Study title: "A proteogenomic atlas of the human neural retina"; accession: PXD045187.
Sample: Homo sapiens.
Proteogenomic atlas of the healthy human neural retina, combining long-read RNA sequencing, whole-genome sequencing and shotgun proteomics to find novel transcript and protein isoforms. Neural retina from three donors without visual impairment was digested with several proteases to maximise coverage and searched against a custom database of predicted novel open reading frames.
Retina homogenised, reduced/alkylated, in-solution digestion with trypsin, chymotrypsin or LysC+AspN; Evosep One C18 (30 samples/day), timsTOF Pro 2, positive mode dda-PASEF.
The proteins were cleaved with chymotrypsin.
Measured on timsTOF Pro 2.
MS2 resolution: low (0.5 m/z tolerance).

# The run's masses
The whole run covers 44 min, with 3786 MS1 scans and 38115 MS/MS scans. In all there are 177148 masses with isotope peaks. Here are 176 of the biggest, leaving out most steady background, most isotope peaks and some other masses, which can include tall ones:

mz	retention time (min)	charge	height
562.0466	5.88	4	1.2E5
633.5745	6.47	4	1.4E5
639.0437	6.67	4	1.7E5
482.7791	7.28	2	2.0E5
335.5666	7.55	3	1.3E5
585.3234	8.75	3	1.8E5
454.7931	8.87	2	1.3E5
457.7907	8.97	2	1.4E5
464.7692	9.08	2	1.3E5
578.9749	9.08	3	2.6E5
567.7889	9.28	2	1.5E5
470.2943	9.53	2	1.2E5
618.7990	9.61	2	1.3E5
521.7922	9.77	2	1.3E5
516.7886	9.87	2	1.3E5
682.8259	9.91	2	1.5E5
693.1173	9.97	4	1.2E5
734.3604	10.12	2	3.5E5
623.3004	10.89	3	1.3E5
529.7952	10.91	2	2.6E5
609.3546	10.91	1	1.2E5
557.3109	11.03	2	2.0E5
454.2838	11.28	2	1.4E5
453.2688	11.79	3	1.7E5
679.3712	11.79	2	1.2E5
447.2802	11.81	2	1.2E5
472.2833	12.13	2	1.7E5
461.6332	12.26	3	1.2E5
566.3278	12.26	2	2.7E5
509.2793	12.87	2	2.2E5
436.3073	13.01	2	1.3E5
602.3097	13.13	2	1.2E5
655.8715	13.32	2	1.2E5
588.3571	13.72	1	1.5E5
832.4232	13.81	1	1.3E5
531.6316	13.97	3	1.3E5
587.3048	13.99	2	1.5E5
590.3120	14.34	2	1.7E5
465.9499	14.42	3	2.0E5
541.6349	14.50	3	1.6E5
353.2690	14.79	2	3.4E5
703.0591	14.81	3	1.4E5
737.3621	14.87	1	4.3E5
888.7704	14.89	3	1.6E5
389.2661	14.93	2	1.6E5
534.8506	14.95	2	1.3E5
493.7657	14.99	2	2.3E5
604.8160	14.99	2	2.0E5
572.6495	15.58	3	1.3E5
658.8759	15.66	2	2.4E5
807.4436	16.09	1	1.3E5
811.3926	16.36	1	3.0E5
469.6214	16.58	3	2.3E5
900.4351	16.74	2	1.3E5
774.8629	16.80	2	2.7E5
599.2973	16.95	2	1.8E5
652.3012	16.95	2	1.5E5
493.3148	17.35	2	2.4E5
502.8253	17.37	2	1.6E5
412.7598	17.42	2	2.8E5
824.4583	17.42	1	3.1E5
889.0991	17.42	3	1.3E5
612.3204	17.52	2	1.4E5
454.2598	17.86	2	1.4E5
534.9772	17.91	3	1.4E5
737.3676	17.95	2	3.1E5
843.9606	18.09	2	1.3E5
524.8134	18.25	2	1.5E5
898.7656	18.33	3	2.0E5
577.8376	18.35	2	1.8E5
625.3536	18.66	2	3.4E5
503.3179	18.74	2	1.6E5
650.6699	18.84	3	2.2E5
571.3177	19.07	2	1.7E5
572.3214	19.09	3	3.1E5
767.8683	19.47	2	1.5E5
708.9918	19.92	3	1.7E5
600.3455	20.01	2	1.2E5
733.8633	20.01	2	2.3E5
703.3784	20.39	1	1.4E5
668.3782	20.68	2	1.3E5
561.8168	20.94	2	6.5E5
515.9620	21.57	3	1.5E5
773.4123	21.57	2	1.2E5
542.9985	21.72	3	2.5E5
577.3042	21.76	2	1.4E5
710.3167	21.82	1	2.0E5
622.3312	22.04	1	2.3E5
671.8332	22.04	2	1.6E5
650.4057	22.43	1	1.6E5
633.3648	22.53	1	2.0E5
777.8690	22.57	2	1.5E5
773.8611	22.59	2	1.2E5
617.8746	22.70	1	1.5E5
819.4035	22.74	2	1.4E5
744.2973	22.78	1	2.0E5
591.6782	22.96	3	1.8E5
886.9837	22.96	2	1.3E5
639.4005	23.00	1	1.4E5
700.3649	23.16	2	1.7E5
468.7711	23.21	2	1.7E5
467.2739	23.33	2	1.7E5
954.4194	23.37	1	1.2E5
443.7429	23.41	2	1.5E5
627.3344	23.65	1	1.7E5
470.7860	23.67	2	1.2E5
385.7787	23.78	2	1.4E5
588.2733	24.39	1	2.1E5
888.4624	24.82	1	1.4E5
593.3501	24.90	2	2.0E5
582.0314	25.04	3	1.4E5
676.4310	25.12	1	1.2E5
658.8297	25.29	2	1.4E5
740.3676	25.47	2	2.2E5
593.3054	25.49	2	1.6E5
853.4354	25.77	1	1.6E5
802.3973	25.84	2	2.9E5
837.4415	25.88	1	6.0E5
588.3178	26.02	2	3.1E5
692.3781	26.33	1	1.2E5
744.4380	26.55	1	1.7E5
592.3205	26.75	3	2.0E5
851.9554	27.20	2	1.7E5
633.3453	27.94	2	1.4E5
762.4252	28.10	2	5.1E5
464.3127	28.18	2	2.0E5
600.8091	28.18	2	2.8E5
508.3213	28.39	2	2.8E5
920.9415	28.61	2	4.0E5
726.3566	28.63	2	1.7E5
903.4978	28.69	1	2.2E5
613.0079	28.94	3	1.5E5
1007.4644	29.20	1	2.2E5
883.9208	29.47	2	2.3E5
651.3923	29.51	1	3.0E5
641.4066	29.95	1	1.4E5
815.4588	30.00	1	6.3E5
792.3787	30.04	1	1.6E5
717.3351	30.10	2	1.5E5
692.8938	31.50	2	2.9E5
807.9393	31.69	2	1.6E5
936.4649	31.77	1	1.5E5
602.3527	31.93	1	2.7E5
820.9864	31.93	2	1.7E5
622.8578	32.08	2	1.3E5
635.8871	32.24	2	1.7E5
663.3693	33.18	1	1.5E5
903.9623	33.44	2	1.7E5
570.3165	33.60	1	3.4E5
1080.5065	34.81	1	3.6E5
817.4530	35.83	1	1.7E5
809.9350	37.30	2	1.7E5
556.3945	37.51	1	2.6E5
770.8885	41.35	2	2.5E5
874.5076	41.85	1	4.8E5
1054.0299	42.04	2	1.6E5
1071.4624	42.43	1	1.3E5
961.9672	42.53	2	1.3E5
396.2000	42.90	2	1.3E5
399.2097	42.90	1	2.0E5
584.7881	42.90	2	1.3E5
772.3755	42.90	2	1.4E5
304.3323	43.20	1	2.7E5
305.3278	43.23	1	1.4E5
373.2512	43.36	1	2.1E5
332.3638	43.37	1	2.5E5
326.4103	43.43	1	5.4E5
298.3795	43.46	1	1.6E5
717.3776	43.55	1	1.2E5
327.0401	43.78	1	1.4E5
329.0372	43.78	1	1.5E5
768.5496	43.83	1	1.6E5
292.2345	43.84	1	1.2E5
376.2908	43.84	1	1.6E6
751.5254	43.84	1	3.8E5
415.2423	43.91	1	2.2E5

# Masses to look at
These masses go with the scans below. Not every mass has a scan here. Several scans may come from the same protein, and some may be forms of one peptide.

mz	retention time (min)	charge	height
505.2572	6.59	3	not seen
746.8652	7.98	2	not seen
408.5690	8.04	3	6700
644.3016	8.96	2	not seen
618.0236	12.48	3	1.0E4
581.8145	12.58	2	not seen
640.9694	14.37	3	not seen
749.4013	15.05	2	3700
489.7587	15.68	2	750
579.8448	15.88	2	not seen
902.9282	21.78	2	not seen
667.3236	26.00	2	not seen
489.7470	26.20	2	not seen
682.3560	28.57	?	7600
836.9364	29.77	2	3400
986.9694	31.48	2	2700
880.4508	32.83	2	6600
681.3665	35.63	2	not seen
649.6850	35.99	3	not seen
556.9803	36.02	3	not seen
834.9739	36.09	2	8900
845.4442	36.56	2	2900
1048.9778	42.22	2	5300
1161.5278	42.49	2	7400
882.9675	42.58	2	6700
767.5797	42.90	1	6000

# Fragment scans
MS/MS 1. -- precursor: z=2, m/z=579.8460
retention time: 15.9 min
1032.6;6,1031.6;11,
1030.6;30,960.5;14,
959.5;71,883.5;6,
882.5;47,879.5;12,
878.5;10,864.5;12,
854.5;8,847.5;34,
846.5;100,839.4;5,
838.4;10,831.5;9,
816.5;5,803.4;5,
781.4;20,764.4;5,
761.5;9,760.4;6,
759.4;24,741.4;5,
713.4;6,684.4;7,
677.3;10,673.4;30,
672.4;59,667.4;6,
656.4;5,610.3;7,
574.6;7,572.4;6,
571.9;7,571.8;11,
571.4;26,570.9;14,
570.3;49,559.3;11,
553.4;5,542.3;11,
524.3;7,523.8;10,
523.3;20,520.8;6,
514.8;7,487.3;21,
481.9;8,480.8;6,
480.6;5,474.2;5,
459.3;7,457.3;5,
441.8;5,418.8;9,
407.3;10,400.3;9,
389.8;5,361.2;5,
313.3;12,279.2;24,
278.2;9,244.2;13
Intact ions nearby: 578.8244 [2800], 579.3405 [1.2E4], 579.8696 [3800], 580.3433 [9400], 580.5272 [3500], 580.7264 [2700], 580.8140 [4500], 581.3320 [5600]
Likeliest peptide: KAISSPTVSRL
Match probability: 99%
From: Tubulin polymerization-promoting protein (TPPP, O94811)
Identified fragments: 846.5 [y(8)], 959.5 [y(9)], 672.4 [y(6)], 847.5 [y(8) iso1], 673.4 [y(6) iso1], 1030.6 [y(10)], 759.4 [y(7)], 487.3 [b(5)], 570.9 [precursor-H2O++], 960.5 [y(9) iso1], 244.2 [b(5)++], 313.3 [b(3)], 1031.6 [y(10) iso1], 400.3 [b(4)], 854.5 [b(9)-NH3], 459.3 [a(5)], 667.4 [b(7)-H2O], 760.4 [y(7) iso1], 474.2 [y(4)], 741.4 [y(7)-H2O], 457.3 [y(4)-NH3]

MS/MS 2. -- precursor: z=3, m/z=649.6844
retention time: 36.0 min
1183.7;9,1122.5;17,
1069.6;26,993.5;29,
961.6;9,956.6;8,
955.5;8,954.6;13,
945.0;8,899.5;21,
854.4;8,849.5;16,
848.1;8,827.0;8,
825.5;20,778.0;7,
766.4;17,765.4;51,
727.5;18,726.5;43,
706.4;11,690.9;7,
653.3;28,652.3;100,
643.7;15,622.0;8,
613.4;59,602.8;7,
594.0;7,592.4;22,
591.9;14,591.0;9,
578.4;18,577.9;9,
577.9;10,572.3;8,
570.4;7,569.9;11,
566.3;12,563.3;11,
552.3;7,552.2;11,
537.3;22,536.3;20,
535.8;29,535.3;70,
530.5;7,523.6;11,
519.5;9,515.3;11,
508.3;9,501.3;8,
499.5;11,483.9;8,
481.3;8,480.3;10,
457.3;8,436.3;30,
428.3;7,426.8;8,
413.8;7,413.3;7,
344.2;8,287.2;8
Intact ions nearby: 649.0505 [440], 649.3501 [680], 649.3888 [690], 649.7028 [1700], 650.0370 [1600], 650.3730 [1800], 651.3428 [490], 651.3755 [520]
Likeliest peptide: TGKNVLIVEDIIDTGKTM
Match probability: 99%
From: Hypoxanthine-guanine phosphoribosyltransferase (HPRT1, P00492)
Identified fragments: 652.3 [y(6)], 535.3 [b(10)++], 613.4 [b(6)], 765.4 [y(7)], 726.5 [b(7)], 436.3 [y(4)], 993.5 [y(9)], 653.3 [y(6) iso1], 1069.6 [b(10)], 537.3 [y(5)], 899.5 [b(17)++], 825.5 [b(8)], 727.5 [b(7) iso1], 766.4 [y(7) iso1], 1122.5 [y(10)], 643.7 [precursor-H2O+++], 591.9 [b(11)++], 954.6 [b(9)], 955.5 [b(9) iso1], 287.2 [b(3)], 413.3 [b(8)++]

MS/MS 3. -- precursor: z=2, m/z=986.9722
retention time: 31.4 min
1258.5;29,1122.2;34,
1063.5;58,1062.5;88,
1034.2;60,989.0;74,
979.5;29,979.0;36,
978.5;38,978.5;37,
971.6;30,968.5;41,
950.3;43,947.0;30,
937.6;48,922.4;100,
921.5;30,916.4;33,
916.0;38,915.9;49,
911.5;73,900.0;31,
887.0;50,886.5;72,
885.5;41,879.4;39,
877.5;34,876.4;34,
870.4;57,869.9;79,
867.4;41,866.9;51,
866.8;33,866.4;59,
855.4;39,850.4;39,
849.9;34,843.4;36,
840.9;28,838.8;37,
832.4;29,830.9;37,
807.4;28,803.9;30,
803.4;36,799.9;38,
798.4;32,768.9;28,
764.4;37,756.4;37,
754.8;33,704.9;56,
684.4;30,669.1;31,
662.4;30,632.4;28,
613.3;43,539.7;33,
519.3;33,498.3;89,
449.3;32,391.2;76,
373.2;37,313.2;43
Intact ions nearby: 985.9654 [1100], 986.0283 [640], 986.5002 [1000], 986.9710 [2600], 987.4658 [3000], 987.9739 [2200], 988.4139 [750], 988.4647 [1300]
Likeliest peptide: AAVAGQDGQIDADELQRCL
Match probability: 99%
From: Sorcin (SRI, P30626)
Identified fragments: 498.3 [b(6)], 1062.5 [y(9)], 391.2 [y(3)], 911.5 [b(10)], 866.4 [y(16)++], 1063.5 [y(9) iso1], 915.9 [y(17)++], 613.3 [b(7)], 313.2 [b(4)], 373.2 [y(3)-H2O], 830.9 [y(15)++], 876.4 [y(7)], 519.3 [y(4)], 798.4 [b(9)], 921.5 [b(18)++], 632.4 [y(5)]

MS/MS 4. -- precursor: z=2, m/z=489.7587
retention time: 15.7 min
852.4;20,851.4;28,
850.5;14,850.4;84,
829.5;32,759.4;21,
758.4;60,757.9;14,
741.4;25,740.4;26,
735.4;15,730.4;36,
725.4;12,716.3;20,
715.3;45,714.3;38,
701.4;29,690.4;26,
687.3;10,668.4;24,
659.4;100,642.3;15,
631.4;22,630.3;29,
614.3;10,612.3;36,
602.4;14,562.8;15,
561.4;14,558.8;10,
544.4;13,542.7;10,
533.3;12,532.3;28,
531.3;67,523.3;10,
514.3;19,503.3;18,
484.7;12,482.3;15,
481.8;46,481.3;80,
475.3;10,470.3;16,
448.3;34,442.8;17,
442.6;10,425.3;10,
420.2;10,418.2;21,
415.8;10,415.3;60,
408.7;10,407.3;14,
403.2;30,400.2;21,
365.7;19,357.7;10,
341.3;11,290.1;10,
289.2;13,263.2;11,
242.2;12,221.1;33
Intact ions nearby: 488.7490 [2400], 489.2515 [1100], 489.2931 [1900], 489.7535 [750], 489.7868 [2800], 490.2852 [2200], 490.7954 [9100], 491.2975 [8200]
Likeliest peptide: KC[Carbamidomethyl]EIKVAM
Match probability: 90%
Identified fragments: 659.4 [b(5)], 850.4 [y(7)], 531.3 [b(4)], 415.3 [b(7)++], 758.4 [b(6)], 448.3 [y(4)], 221.1 [y(2)], 829.5 [b(7)], 532.3 [b(4) iso1], 690.4 [y(6)], 740.4 [b(6)-H2O], 400.2 [b(3)-H2O], 418.2 [b(3)], 759.4 [b(6) iso1], 514.3 [b(4)-NH3], 642.3 [b(5)-NH3], 561.4 [y(5)], 544.4 [y(5)-NH3], 289.2 [b(2)]

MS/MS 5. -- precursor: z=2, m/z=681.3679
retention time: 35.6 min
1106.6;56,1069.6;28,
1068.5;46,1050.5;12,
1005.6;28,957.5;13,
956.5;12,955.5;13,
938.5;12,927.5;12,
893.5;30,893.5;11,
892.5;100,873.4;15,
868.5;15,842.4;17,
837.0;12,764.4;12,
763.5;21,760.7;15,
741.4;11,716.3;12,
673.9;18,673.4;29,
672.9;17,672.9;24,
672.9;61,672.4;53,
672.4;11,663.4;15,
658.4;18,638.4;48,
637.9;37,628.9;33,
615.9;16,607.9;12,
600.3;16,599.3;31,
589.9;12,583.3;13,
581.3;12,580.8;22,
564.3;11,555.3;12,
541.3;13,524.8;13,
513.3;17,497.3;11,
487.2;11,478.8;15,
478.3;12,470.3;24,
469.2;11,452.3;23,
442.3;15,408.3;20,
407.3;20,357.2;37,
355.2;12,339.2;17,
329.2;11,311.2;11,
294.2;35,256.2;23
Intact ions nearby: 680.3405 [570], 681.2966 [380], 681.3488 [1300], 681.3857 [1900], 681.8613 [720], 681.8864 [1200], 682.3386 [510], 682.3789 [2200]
Likeliest peptide: SPATIENELIKF
Match probability: 99%
From: Mesencephalic astrocyte-derived neurotrophic factor (MANF, P55145)
Identified fragments: 892.5 [y(7)], 1106.6 [y(9)], 672.4 [precursor-H2O++], 1068.5 [b(10)], 357.2 [b(4)], 637.9 [y(11)++], 294.2 [y(2)], 599.3 [b(6)], 1069.6 [b(10) iso1], 1005.6 [y(8)], 470.3 [b(5)], 452.3 [b(5)-H2O], 256.2 [b(3)], 763.5 [y(6)], 407.3 [y(3)], 842.4 [b(8)], 339.2 [b(4)-H2O], 442.3 [a(5)], 955.5 [b(9)], 581.3 [b(6)-H2O], 764.4 [y(6) iso1], 1050.5 [b(10)-H2O], 938.5 [b(9)-NH3], 893.5 [y(7) iso1], 329.2 [a(4)]

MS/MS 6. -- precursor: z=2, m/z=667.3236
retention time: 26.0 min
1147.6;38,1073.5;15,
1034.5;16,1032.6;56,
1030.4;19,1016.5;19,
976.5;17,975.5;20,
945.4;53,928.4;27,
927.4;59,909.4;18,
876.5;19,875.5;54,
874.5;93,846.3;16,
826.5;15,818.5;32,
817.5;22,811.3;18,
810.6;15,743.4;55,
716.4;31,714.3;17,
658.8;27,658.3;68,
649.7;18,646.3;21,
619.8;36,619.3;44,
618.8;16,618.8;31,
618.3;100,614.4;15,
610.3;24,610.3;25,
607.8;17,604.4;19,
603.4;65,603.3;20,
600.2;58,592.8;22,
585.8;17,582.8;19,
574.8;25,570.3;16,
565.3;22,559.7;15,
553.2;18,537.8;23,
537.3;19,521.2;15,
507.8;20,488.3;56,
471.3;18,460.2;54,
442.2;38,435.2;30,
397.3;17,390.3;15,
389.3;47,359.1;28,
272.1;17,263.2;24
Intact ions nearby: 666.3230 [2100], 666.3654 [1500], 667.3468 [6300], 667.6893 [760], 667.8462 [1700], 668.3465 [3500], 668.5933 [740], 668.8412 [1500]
Likeliest peptide: DADGTGTIDVKEL
Match probability: 99%
From: Centrin-2 (CETN2, P41208)
Identified fragments: 618.3 [b(7)], 874.5 [y(8)], 658.3 [precursor-H2O++], 603.4 [y(5)], 927.4 [b(10)-H2O], 600.2 [b(7)-H2O], 1032.6 [y(10)], 488.3 [y(4)], 875.5 [y(8) iso1], 460.2 [b(5)], 945.4 [b(10)], 389.3 [y(3)], 1147.6 [y(11)], 442.2 [b(5)-H2O], 716.4 [y(6)], 359.1 [b(4)], 928.4 [b(10)-H2O iso1], 817.5 [y(7)], 975.5 [y(9)], 604.4 [y(5) iso1], 471.3 [y(4)-NH3], 846.3 [b(9)], 1073.5 [b(11)], 390.3 [y(3) iso1]

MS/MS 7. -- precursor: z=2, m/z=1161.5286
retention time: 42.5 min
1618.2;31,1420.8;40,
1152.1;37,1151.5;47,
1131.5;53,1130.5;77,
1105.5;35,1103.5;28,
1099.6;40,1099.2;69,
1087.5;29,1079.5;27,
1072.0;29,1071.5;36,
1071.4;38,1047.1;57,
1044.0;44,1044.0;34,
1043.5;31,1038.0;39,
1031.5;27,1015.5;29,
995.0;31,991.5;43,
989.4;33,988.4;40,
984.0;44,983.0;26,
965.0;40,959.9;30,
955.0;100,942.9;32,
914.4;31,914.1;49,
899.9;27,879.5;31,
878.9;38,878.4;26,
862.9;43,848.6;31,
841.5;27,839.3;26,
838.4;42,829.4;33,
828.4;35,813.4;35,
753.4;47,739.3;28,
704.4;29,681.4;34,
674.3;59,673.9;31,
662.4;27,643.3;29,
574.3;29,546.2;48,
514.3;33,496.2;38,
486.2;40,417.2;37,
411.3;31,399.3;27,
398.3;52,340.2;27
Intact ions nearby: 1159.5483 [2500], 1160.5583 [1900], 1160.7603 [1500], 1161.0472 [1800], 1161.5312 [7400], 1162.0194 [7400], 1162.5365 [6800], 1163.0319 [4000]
Likeliest peptide: SLESEGAGEGAAASPELSALEEAF
Match probability: 90%
From: Tubulin polymerization-promoting protein (TPPP, O94811)
Identified fragments: 1130.5 [b(13)], 674.3 [b(7)], 1131.5 [b(13) iso1], 546.2 [b(5)], 988.4 [b(11)], 417.2 [b(4)], 1105.5 [y(10)], 879.5 [y(8)], 1087.5 [y(10)-H2O], 1031.5 [a(12)]

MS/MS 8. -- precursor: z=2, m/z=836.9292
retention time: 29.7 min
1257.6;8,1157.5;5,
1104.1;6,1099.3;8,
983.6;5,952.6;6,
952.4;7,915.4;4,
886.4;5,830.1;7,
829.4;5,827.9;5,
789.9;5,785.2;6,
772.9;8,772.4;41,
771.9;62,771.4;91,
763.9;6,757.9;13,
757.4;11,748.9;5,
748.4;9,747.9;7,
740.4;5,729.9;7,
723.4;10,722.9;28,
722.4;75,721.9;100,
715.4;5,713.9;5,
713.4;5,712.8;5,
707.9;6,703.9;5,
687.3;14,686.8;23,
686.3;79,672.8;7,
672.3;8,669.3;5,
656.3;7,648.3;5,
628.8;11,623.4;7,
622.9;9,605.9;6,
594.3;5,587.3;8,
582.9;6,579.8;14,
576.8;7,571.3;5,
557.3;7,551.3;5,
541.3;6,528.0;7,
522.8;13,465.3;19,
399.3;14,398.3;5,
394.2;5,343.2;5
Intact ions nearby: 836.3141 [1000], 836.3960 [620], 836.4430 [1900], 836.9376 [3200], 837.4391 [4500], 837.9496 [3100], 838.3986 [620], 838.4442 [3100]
Likeliest peptide: AKGHYTEGAELVDAVL
Match probability: 99%
From: Tubulin beta-4A chain (TUBB4A, P04350) (or a close relative)
Identified fragments: 721.9 [b(14)++], 771.4 [b(15)++], 686.3 [b(13)++], 399.3 [y(4)-H2O], 522.8 [b(10)++], 628.8 [b(12)++], 557.3 [b(5)], 1157.5 [b(11)], 394.2 [b(4)], 829.4 [y(8)], 886.4 [y(9)], 740.4 [y(7)-H2O], 915.4 [b(9)]

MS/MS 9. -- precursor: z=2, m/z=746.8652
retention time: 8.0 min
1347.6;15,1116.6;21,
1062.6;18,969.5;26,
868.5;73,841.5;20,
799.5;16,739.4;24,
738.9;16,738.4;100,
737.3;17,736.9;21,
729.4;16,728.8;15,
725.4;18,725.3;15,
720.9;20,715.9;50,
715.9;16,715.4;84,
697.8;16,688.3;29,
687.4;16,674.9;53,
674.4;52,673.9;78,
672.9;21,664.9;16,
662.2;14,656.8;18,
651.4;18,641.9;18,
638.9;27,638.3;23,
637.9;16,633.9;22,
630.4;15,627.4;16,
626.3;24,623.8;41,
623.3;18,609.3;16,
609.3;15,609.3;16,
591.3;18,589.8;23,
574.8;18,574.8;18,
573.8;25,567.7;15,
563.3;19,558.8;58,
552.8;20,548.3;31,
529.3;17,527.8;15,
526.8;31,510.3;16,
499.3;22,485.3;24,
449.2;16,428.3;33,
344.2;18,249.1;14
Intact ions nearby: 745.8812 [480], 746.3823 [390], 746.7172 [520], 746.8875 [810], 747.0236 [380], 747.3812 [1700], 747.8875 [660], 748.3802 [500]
Likeliest peptide: no confident match

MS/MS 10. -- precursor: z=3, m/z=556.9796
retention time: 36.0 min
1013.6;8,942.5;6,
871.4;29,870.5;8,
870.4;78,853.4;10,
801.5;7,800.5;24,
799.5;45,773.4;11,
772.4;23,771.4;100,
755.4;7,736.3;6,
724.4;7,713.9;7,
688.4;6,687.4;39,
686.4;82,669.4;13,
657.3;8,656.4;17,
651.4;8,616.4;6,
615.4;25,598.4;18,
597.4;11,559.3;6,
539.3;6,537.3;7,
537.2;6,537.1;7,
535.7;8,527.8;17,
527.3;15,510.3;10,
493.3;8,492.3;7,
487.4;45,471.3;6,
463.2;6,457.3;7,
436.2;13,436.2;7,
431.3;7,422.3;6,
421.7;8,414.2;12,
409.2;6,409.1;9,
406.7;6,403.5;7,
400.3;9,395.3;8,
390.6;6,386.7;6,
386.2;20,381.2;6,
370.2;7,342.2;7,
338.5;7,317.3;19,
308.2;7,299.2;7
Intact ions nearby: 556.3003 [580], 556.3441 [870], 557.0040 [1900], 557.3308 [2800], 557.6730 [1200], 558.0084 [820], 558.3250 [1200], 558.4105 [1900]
Likeliest peptide: NGKNIEDVIAQGIGKL
Match probability: 99%
From: Large ribosomal subunit protein P2 (RPLP2, P05387)
Identified fragments: 771.4 [b(7)], 686.4 [y(7)], 870.4 [b(8)], 799.5 [y(8)], 487.4 [y(5)], 687.4 [y(7) iso1], 615.4 [y(6)], 800.5 [y(8) iso1], 772.4 [b(7) iso1], 386.2 [b(7)++ or a(4)], 317.3 [y(3)], 598.4 [y(6)-NH3], 527.8 [b(10)++], 656.4 [b(6)], 527.3 [b(5)], 669.4 [y(7)-NH3], 414.2 [b(4)], 597.4 [y(6)-H2O], 853.4 [b(8)-NH3], 510.3 [b(5)-NH3], 400.3 [y(8)++], 1013.6 [y(10)], 657.3 [b(6) iso1], 299.2 [y(3)-H2O], 492.3 [b(9)++], 308.2 [y(6)++], 616.4 [y(6) iso1]

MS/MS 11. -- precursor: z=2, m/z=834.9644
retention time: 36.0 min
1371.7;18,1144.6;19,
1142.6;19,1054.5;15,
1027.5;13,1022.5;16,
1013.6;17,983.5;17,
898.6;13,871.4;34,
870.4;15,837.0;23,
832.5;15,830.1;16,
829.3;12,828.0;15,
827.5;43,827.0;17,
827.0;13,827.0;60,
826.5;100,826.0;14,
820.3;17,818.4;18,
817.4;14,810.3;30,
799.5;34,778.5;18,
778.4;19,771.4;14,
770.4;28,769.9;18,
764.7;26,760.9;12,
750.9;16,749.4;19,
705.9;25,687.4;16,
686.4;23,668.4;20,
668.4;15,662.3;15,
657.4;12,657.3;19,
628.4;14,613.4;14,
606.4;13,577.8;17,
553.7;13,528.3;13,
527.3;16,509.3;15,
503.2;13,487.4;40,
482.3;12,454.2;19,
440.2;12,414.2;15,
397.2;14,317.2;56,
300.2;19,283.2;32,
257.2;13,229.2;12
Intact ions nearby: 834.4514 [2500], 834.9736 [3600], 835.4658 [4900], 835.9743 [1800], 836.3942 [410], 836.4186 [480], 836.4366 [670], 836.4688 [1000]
Same neutral mass as scan 10, at another charge and at about the same time. Shared peaks include that scan's b(5), b(7), b(8), y(3), y(5), y(7), y(8) and y(10).
Likeliest peptide: NGKNIEDVIAQGIGKL
Match probability: 99%
From: Large ribosomal subunit protein P2 (RPLP2, P05387)
Identified fragments: 317.2 [y(3)], 487.4 [y(5)], 799.5 [y(8)], 283.2 [b(3)-NH3], 686.4 [y(7)], 668.4 [y(7)-H2O], 1142.6 [y(11)], 300.2 [b(3)], 749.4 [y(14)++], 983.5 [b(9)], 1013.6 [y(10)], 527.3 [b(5)], 414.2 [b(4)], 509.3 [b(5)-H2O], 870.4 [b(8)], 1054.5 [b(10)], 771.4 [b(7)], 628.4 [a(6) or y(12)++], 826.0 [precursor-H2O++], 397.2 [b(4)-NH3], 898.6 [y(9)]

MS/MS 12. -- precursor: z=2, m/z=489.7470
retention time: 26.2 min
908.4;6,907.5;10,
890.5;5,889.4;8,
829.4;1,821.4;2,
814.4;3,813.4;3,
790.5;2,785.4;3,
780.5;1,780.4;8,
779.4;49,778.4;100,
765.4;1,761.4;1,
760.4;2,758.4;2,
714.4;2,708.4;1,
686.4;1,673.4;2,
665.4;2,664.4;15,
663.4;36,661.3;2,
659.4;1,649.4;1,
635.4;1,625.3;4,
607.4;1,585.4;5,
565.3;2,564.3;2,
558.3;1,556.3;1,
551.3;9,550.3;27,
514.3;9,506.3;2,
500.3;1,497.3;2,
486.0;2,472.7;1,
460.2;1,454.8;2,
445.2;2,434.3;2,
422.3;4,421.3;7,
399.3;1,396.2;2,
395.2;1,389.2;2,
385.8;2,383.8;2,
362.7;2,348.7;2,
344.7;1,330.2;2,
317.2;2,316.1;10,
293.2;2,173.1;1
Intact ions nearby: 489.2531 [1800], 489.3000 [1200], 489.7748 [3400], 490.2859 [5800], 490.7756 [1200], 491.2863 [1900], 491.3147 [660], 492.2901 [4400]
Likeliest peptide: AEDLERVF
Match probability: 99%
From: Hypoxanthine-guanine phosphoribosyltransferase (HPRT1, P00492)
Identified fragments: 778.4 [y(6)], 779.4 [y(6) iso1], 663.4 [y(5)], 550.3 [y(4)], 664.4 [y(5) iso1], 907.5 [y(7)], 316.1 [b(3)], 551.3 [y(4) iso1], 889.4 [y(7)-H2O], 421.3 [y(3)], 908.4 [y(7) iso1], 813.4 [b(7)], 785.4 [a(7)]

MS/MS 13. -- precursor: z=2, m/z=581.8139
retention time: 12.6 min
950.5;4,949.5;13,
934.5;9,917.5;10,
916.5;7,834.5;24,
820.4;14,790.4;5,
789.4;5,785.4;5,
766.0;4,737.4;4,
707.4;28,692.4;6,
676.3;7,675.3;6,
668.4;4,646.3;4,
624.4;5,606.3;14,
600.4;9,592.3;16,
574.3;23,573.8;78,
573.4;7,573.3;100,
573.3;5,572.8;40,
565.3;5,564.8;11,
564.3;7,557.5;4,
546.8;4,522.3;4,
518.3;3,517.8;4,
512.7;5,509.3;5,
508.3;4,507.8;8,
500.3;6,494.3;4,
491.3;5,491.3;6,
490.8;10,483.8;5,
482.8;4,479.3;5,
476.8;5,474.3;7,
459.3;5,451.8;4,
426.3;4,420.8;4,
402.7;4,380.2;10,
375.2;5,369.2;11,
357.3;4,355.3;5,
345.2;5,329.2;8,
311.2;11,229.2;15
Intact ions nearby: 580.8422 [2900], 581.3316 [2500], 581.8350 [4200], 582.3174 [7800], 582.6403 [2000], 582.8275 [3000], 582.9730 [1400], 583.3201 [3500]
Likeliest peptide: QSLPHENKPL
Match probability: 99%
From: Cystatin-B (CSTB, P04080)
Identified fragments: 572.8 [precursor-H2O++], 834.5 [y(7)], 229.2 [y(2)], 311.2 [b(3)-H2O], 369.2 [y(6)++], 917.5 [b(8)-NH3], 934.5 [b(8)], 600.4 [y(5)], 329.2 [b(3)], 916.5 [b(8)-H2O], 474.3 [y(8)++], 675.3 [b(6)-NH3], 692.4 [b(6)], 789.4 [b(7)-NH3], 737.4 [y(6)], 517.8 [y(9)++], 426.3 [b(4)], 357.3 [y(3)]

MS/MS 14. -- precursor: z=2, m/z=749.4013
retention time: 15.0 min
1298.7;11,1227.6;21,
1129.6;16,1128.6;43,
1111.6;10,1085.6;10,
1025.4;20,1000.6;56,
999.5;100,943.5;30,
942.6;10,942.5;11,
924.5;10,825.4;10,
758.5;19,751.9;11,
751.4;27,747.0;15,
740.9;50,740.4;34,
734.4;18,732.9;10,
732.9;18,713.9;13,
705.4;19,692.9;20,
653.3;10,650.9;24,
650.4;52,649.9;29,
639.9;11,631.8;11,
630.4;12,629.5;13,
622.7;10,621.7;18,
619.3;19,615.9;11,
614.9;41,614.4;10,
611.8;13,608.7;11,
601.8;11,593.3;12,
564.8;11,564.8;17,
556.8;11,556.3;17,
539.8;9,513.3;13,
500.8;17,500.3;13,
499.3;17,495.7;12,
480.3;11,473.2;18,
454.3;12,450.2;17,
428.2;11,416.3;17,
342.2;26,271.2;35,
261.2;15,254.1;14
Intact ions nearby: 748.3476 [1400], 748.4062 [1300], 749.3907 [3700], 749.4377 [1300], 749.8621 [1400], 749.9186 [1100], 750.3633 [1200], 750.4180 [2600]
Likeliest peptide: AQAVEGPSENVRKL
Match probability: 99%
From: Cytochrome b-c1 complex subunit 1, mitochondrial (UQCRC1, P31930)
Identified fragments: 999.5 [y(9)], 1000.6 [y(9) iso1], 1128.6 [y(10)], 271.2 [b(3)], 649.9 [y(12)++], 342.2 [a(4)], 1227.6 [y(11)], 758.5 [y(6)], 499.3 [b(5)], 416.3 [y(3)], 556.3 [b(6)], 564.8 [y(10)++], 1129.6 [y(10) iso1], 254.1 [b(3)-NH3], 713.9 [y(13)++], 629.5 [y(5)], 942.5 [y(8)], 1298.7 [y(12)], 1111.6 [y(10)-NH3], 653.3 [b(7)], 614.4 [y(11)++], 924.5 [y(8)-H2O]

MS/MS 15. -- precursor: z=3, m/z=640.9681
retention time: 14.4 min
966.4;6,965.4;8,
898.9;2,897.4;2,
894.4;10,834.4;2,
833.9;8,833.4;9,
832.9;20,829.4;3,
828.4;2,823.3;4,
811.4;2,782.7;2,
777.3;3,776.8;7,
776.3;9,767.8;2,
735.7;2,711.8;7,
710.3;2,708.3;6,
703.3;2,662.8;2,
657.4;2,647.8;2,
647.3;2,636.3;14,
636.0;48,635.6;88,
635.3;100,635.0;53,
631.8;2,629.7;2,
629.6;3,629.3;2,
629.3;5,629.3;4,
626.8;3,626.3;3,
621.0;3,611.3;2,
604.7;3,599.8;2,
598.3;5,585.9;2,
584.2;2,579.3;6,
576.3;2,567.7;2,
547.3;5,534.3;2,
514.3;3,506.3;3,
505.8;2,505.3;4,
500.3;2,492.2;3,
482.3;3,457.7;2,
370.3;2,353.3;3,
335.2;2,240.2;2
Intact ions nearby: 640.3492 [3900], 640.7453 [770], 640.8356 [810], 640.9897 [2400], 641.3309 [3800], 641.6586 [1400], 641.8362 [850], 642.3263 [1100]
Likeliest peptide: unidentified

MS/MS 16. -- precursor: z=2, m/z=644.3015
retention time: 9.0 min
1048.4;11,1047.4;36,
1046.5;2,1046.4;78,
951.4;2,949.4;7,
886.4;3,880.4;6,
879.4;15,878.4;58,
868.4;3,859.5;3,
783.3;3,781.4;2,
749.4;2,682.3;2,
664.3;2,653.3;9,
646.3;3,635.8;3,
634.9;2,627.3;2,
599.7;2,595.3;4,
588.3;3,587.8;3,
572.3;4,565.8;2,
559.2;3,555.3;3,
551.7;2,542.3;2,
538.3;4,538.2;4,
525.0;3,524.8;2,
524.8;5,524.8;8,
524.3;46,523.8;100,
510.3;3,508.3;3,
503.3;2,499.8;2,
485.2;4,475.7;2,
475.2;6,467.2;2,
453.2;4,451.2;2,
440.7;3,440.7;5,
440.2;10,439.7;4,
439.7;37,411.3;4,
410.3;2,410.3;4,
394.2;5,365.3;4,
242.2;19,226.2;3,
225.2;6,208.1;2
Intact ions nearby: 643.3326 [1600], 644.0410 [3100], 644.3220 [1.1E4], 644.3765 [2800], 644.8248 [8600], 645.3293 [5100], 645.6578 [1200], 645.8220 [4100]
Likeliest peptide: LQPAPQDSGKSC[Carbamidomethyl]
Match probability: 90%
Close rivals: SNHANEKVEM[Oxidation]L (prob. 5%)
The fragments do not clearly separate these candidates.
Identified fragments for the leading candidate: 523.8 [y(10)++], 1046.4 [y(10)], 878.4 [y(8)], 439.7 [y(8)++], 242.2 [b(2)], 879.4 [y(8) iso1], 653.3 [y(6)], 949.4 [y(9)], 475.2 [y(9)++], 225.2 [b(2)-NH3], 394.2 [y(3)], 538.3 [y(5)], 410.3 [b(4)], 587.8 [y(11)++], 451.2 [y(4)], 781.4 [y(7)]

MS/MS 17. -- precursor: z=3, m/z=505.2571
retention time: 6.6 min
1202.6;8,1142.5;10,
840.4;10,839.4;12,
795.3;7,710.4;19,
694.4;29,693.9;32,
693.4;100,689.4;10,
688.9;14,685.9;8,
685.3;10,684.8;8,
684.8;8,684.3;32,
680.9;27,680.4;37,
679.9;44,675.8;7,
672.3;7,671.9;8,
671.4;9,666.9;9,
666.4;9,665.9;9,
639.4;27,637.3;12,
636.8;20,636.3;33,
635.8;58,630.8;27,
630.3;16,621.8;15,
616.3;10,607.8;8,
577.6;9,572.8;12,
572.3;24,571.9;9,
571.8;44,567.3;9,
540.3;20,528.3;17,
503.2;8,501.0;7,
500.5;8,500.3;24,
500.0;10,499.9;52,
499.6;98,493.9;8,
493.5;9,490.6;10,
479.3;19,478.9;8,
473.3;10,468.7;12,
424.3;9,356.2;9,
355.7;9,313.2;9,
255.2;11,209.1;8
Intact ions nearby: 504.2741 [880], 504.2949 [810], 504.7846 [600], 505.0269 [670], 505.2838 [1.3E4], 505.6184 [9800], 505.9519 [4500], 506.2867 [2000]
Likeliest peptide: KDKSSEEAVREVH
Match probability: 99%
From: Tubulin polymerization-promoting protein (TPPP, O94811)
Identified fragments: 693.4 [y(12)++], 499.6 [precursor-H2O+++], 635.8 [y(11)++], 679.9 [b(12)++], 571.8 [y(10)++], 684.3 [y(12)-H2O++], 639.4 [y(5)], 540.3 [y(4)], 710.4 [y(6)], 528.3 [y(9)++ or b(5)-H2O], 630.3 [b(11)++], 839.4 [y(7)], 255.2 [y(2)], 1142.5 [y(10)], 355.7 [y(6)++], 478.9 [b(9)-H2O++]

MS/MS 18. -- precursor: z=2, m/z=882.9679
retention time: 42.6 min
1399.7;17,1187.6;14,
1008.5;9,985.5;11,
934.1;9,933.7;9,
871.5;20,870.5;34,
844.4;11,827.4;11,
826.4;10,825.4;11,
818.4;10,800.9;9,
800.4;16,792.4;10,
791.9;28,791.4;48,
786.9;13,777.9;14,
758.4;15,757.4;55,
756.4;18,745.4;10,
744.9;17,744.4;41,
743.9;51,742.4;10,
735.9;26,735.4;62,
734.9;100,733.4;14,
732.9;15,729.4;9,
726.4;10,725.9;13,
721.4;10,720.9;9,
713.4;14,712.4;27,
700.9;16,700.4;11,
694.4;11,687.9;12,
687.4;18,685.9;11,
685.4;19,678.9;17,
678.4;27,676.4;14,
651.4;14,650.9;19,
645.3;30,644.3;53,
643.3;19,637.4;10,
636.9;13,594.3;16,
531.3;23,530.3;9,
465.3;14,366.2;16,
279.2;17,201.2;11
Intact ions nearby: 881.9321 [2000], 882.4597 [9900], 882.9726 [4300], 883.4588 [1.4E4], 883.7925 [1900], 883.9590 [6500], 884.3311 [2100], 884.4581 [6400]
Likeliest peptide: GKETDLLLDDSLVSIF
Match probability: 99%
From: Peroxiredoxin-5, mitochondrial (PRDX5, P30044)
Identified fragments: 734.9 [b(14)-H2O++], 757.4 [b(7)], 644.3 [b(6)], 743.9 [b(14)++], 791.4 [b(15)-H2O++], 870.5 [b(8)], 531.3 [b(5)], 871.5 [b(8) iso1], 650.9 [b(12)++], 279.2 [y(2)], 1399.7 [b(13)], 366.2 [y(3)], 594.3 [b(11)++], 758.4 [b(7) iso1], 465.3 [y(4)], 1187.6 [b(11)], 985.5 [b(9)], 700.4 [b(13)++], 1008.5 [y(9)], 729.4 [a(7)]

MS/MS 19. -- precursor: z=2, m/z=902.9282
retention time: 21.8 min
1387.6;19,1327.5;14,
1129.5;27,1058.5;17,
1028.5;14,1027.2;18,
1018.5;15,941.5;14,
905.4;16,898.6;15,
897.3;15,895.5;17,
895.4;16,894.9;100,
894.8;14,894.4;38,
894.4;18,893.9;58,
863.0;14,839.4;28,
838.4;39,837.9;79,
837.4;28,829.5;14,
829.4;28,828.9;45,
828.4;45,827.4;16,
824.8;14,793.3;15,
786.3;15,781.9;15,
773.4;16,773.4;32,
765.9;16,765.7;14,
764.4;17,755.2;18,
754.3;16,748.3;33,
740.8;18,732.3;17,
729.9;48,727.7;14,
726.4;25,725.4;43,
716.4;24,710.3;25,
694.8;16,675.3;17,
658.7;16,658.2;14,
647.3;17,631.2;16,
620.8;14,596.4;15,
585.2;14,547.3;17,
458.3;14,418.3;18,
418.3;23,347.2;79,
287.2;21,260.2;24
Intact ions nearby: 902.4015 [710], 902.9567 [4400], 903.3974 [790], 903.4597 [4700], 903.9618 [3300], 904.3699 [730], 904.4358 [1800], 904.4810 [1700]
Likeliest peptide: RTAGPLESSETEEASQL
Match probability: 98%
From: Ribosome-binding protein 1 (RRBP1, Q9P2E9)
Identified fragments: 347.2 [y(3)], 893.9 [precursor-H2O++], 729.9 [b(14)++], 725.4 [b(7)], 773.4 [b(15)++], 837.4 [b(16)++], 1129.5 [b(11)], 726.4 [b(7) iso1], 260.2 [y(2)], 418.3 [y(4)], 1387.6 [b(13)], 547.3 [y(5)], 596.4 [b(6)]

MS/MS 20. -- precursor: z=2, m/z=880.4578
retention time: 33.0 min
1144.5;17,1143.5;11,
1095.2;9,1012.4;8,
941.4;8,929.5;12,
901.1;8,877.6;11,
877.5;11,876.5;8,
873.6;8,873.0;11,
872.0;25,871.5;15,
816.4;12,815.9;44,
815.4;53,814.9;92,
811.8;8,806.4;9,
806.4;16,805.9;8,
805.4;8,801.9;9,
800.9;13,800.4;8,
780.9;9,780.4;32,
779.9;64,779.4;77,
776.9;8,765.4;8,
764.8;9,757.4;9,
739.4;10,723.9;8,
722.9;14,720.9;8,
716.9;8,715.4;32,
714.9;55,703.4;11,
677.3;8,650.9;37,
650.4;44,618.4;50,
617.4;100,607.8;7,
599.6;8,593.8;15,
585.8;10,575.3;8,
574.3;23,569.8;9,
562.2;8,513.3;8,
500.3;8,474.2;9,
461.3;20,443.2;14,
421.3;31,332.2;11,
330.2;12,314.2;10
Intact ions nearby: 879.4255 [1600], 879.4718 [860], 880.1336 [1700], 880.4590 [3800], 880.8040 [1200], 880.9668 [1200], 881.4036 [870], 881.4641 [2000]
Likeliest peptide: IAHVPVPSQQEIEEAL
Match probability: 99%
From: Pre-mRNA-splicing factor ISY1 homolog (ISY1, Q9ULR0)
Identified fragments: 617.4 [b(6)], 814.9 [b(15)++ or y(15)-H2O++], 779.4 [b(14)++ or y(14)-H2O++], 714.9 [b(13)++], 618.4 [b(6) iso1], 650.4 [b(12)++], 421.3 [b(4)], 574.3 [y(5)], 461.3 [y(4)], 871.5 [precursor-H2O++], 593.8 [b(11)++], 443.2 [y(4)-H2O], 929.5 [b(9)], 703.4 [y(6)], 1143.5 [y(10)], 332.2 [y(3)], 314.2 [y(3)-H2O], 500.3 [b(5)-H2O], 575.3 [y(5) iso1]

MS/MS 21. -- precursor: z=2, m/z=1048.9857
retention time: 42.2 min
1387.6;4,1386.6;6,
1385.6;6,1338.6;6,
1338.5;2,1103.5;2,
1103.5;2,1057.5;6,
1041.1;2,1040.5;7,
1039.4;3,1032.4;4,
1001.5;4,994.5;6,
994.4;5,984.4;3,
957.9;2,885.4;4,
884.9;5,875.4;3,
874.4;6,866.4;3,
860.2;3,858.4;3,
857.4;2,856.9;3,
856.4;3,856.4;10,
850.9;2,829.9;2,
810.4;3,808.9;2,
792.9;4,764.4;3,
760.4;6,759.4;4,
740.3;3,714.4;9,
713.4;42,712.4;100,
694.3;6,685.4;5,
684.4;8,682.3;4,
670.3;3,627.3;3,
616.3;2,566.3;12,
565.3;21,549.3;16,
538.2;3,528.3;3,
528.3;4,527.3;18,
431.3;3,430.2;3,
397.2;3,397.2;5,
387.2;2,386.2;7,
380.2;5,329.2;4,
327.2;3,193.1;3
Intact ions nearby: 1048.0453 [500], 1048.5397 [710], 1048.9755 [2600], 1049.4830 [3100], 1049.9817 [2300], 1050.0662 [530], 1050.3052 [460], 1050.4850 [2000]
Likeliest peptide: GGAPGGPAFPGQTQDPLYGYF
Match probability: 99%
From: Sorcin (SRI, P30626)
Identified fragments: 712.4 [b(9)], 713.4 [b(9) iso1], 565.3 [b(8)], 549.3 [y(4)], 856.4 [y(7)-H2O], 684.4 [a(9)], 386.2 [y(3)], 994.5 [b(12)], 694.3 [b(9)-H2O], 1338.6 [b(15)], 874.4 [y(7)], 1385.6 [y(12)], 397.2 [b(6)], 329.2 [y(2)], 759.4 [y(6)], 984.4 [y(8)-H2O], 875.4 [y(7) iso1], 866.4 [b(11)], 1103.5 [y(9)], 387.2 [y(3) iso1]

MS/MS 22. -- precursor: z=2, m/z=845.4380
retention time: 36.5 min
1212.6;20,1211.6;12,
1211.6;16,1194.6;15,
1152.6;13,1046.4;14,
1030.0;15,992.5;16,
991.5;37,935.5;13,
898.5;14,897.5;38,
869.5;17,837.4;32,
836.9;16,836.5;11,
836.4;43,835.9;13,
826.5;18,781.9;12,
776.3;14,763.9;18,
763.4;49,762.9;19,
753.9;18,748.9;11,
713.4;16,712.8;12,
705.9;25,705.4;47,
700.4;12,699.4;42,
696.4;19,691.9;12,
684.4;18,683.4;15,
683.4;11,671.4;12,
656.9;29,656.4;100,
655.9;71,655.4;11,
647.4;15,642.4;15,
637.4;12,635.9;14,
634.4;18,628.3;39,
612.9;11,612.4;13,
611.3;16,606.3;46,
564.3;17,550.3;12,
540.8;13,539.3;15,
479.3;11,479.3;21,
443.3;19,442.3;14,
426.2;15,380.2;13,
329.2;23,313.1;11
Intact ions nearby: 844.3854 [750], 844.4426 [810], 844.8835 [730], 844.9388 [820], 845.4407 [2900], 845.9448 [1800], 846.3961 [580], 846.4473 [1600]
Likeliest peptide: QEALDAAGDKLVVVDF
Match probability: 99%
From: Thioredoxin (TXN, P10599)
Identified fragments: 655.9 [b(13)++], 705.4 [b(14)++], 606.3 [b(12)++], 836.4 [precursor-H2O++], 699.4 [b(7)], 628.3 [b(6)], 991.5 [y(9)], 329.2 [b(3)], 479.3 [y(4)], 992.5 [y(9) iso1], 611.3 [b(6)-NH3], 1211.6 [b(12)], 539.3 [b(5)-H2O], 1194.6 [b(12)-NH3], 442.3 [b(4)], 380.2 [y(3)], 671.4 [a(7)], 700.4 [b(7) iso1]

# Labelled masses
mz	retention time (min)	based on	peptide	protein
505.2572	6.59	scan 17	KDKSSEEAVREVH	TPPP
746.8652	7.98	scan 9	not assigned	-
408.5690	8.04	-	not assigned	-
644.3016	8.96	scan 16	LQPAPQDSGKSC[Carbamidomethyl]	-
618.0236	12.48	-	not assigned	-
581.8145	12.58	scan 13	QSLPHENKPL	CSTB
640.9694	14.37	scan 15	not assigned	-
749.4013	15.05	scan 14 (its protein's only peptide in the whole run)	AQAVEGPSENVRKL	UQCRC1 (rests on one peptide)
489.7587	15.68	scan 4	KC[Carbamidomethyl]EIKVAM	-
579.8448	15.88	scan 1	KAISSPTVSRL	TPPP
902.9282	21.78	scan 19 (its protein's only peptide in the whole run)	RTAGPLESSETEEASQL	RRBP1 (rests on one peptide)
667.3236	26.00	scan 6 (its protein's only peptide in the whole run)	DADGTGTIDVKEL	CETN2 (rests on one peptide)
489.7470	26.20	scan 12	AEDLERVF	HPRT1
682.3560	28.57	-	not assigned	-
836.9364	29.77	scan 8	AKGHYTEGAELVDAVL	TUBB4A (or a close relative)
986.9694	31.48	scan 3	AAVAGQDGQIDADELQRCL	SRI
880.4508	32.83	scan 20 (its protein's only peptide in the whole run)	IAHVPVPSQQEIEEAL	ISY1 (rests on one peptide)
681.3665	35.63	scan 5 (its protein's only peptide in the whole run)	SPATIENELIKF	MANF (rests on one peptide)
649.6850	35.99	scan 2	TGKNVLIVEDIIDTGKTM	HPRT1
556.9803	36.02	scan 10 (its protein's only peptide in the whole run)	NGKNIEDVIAQGIGKL	RPLP2 (rests on one peptide)
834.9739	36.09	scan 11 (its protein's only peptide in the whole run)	NGKNIEDVIAQGIGKL	RPLP2 (rests on one peptide)
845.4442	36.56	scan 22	QEALDAAGDKLVVVDF	TXN
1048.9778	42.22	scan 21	GGAPGGPAFPGQTQDPLYGYF	SRI
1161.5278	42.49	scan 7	SLESEGAGEGAAASPELSALEEAF	TPPP
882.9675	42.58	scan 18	GKETDLLLDDSLVSIF	PRDX5
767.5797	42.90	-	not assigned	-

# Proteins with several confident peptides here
- Scans 1, 7 and 17: 3 peptides of Tubulin polymerization-promoting protein (TPPP, O94811). These scans cover residues 32-55, 129-141 and 156-166 of its 219 residues.
- Scans 2 and 12: 2 peptides of Hypoxanthine-guanine phosphoribosyltransferase (HPRT1, P00492). These scans cover residues 29-36 and 126-143 of its 218 residues.
- Scans 3 and 21: 2 peptides of Sorcin (SRI, P30626). These scans cover residues 19-58 of its 198 residues.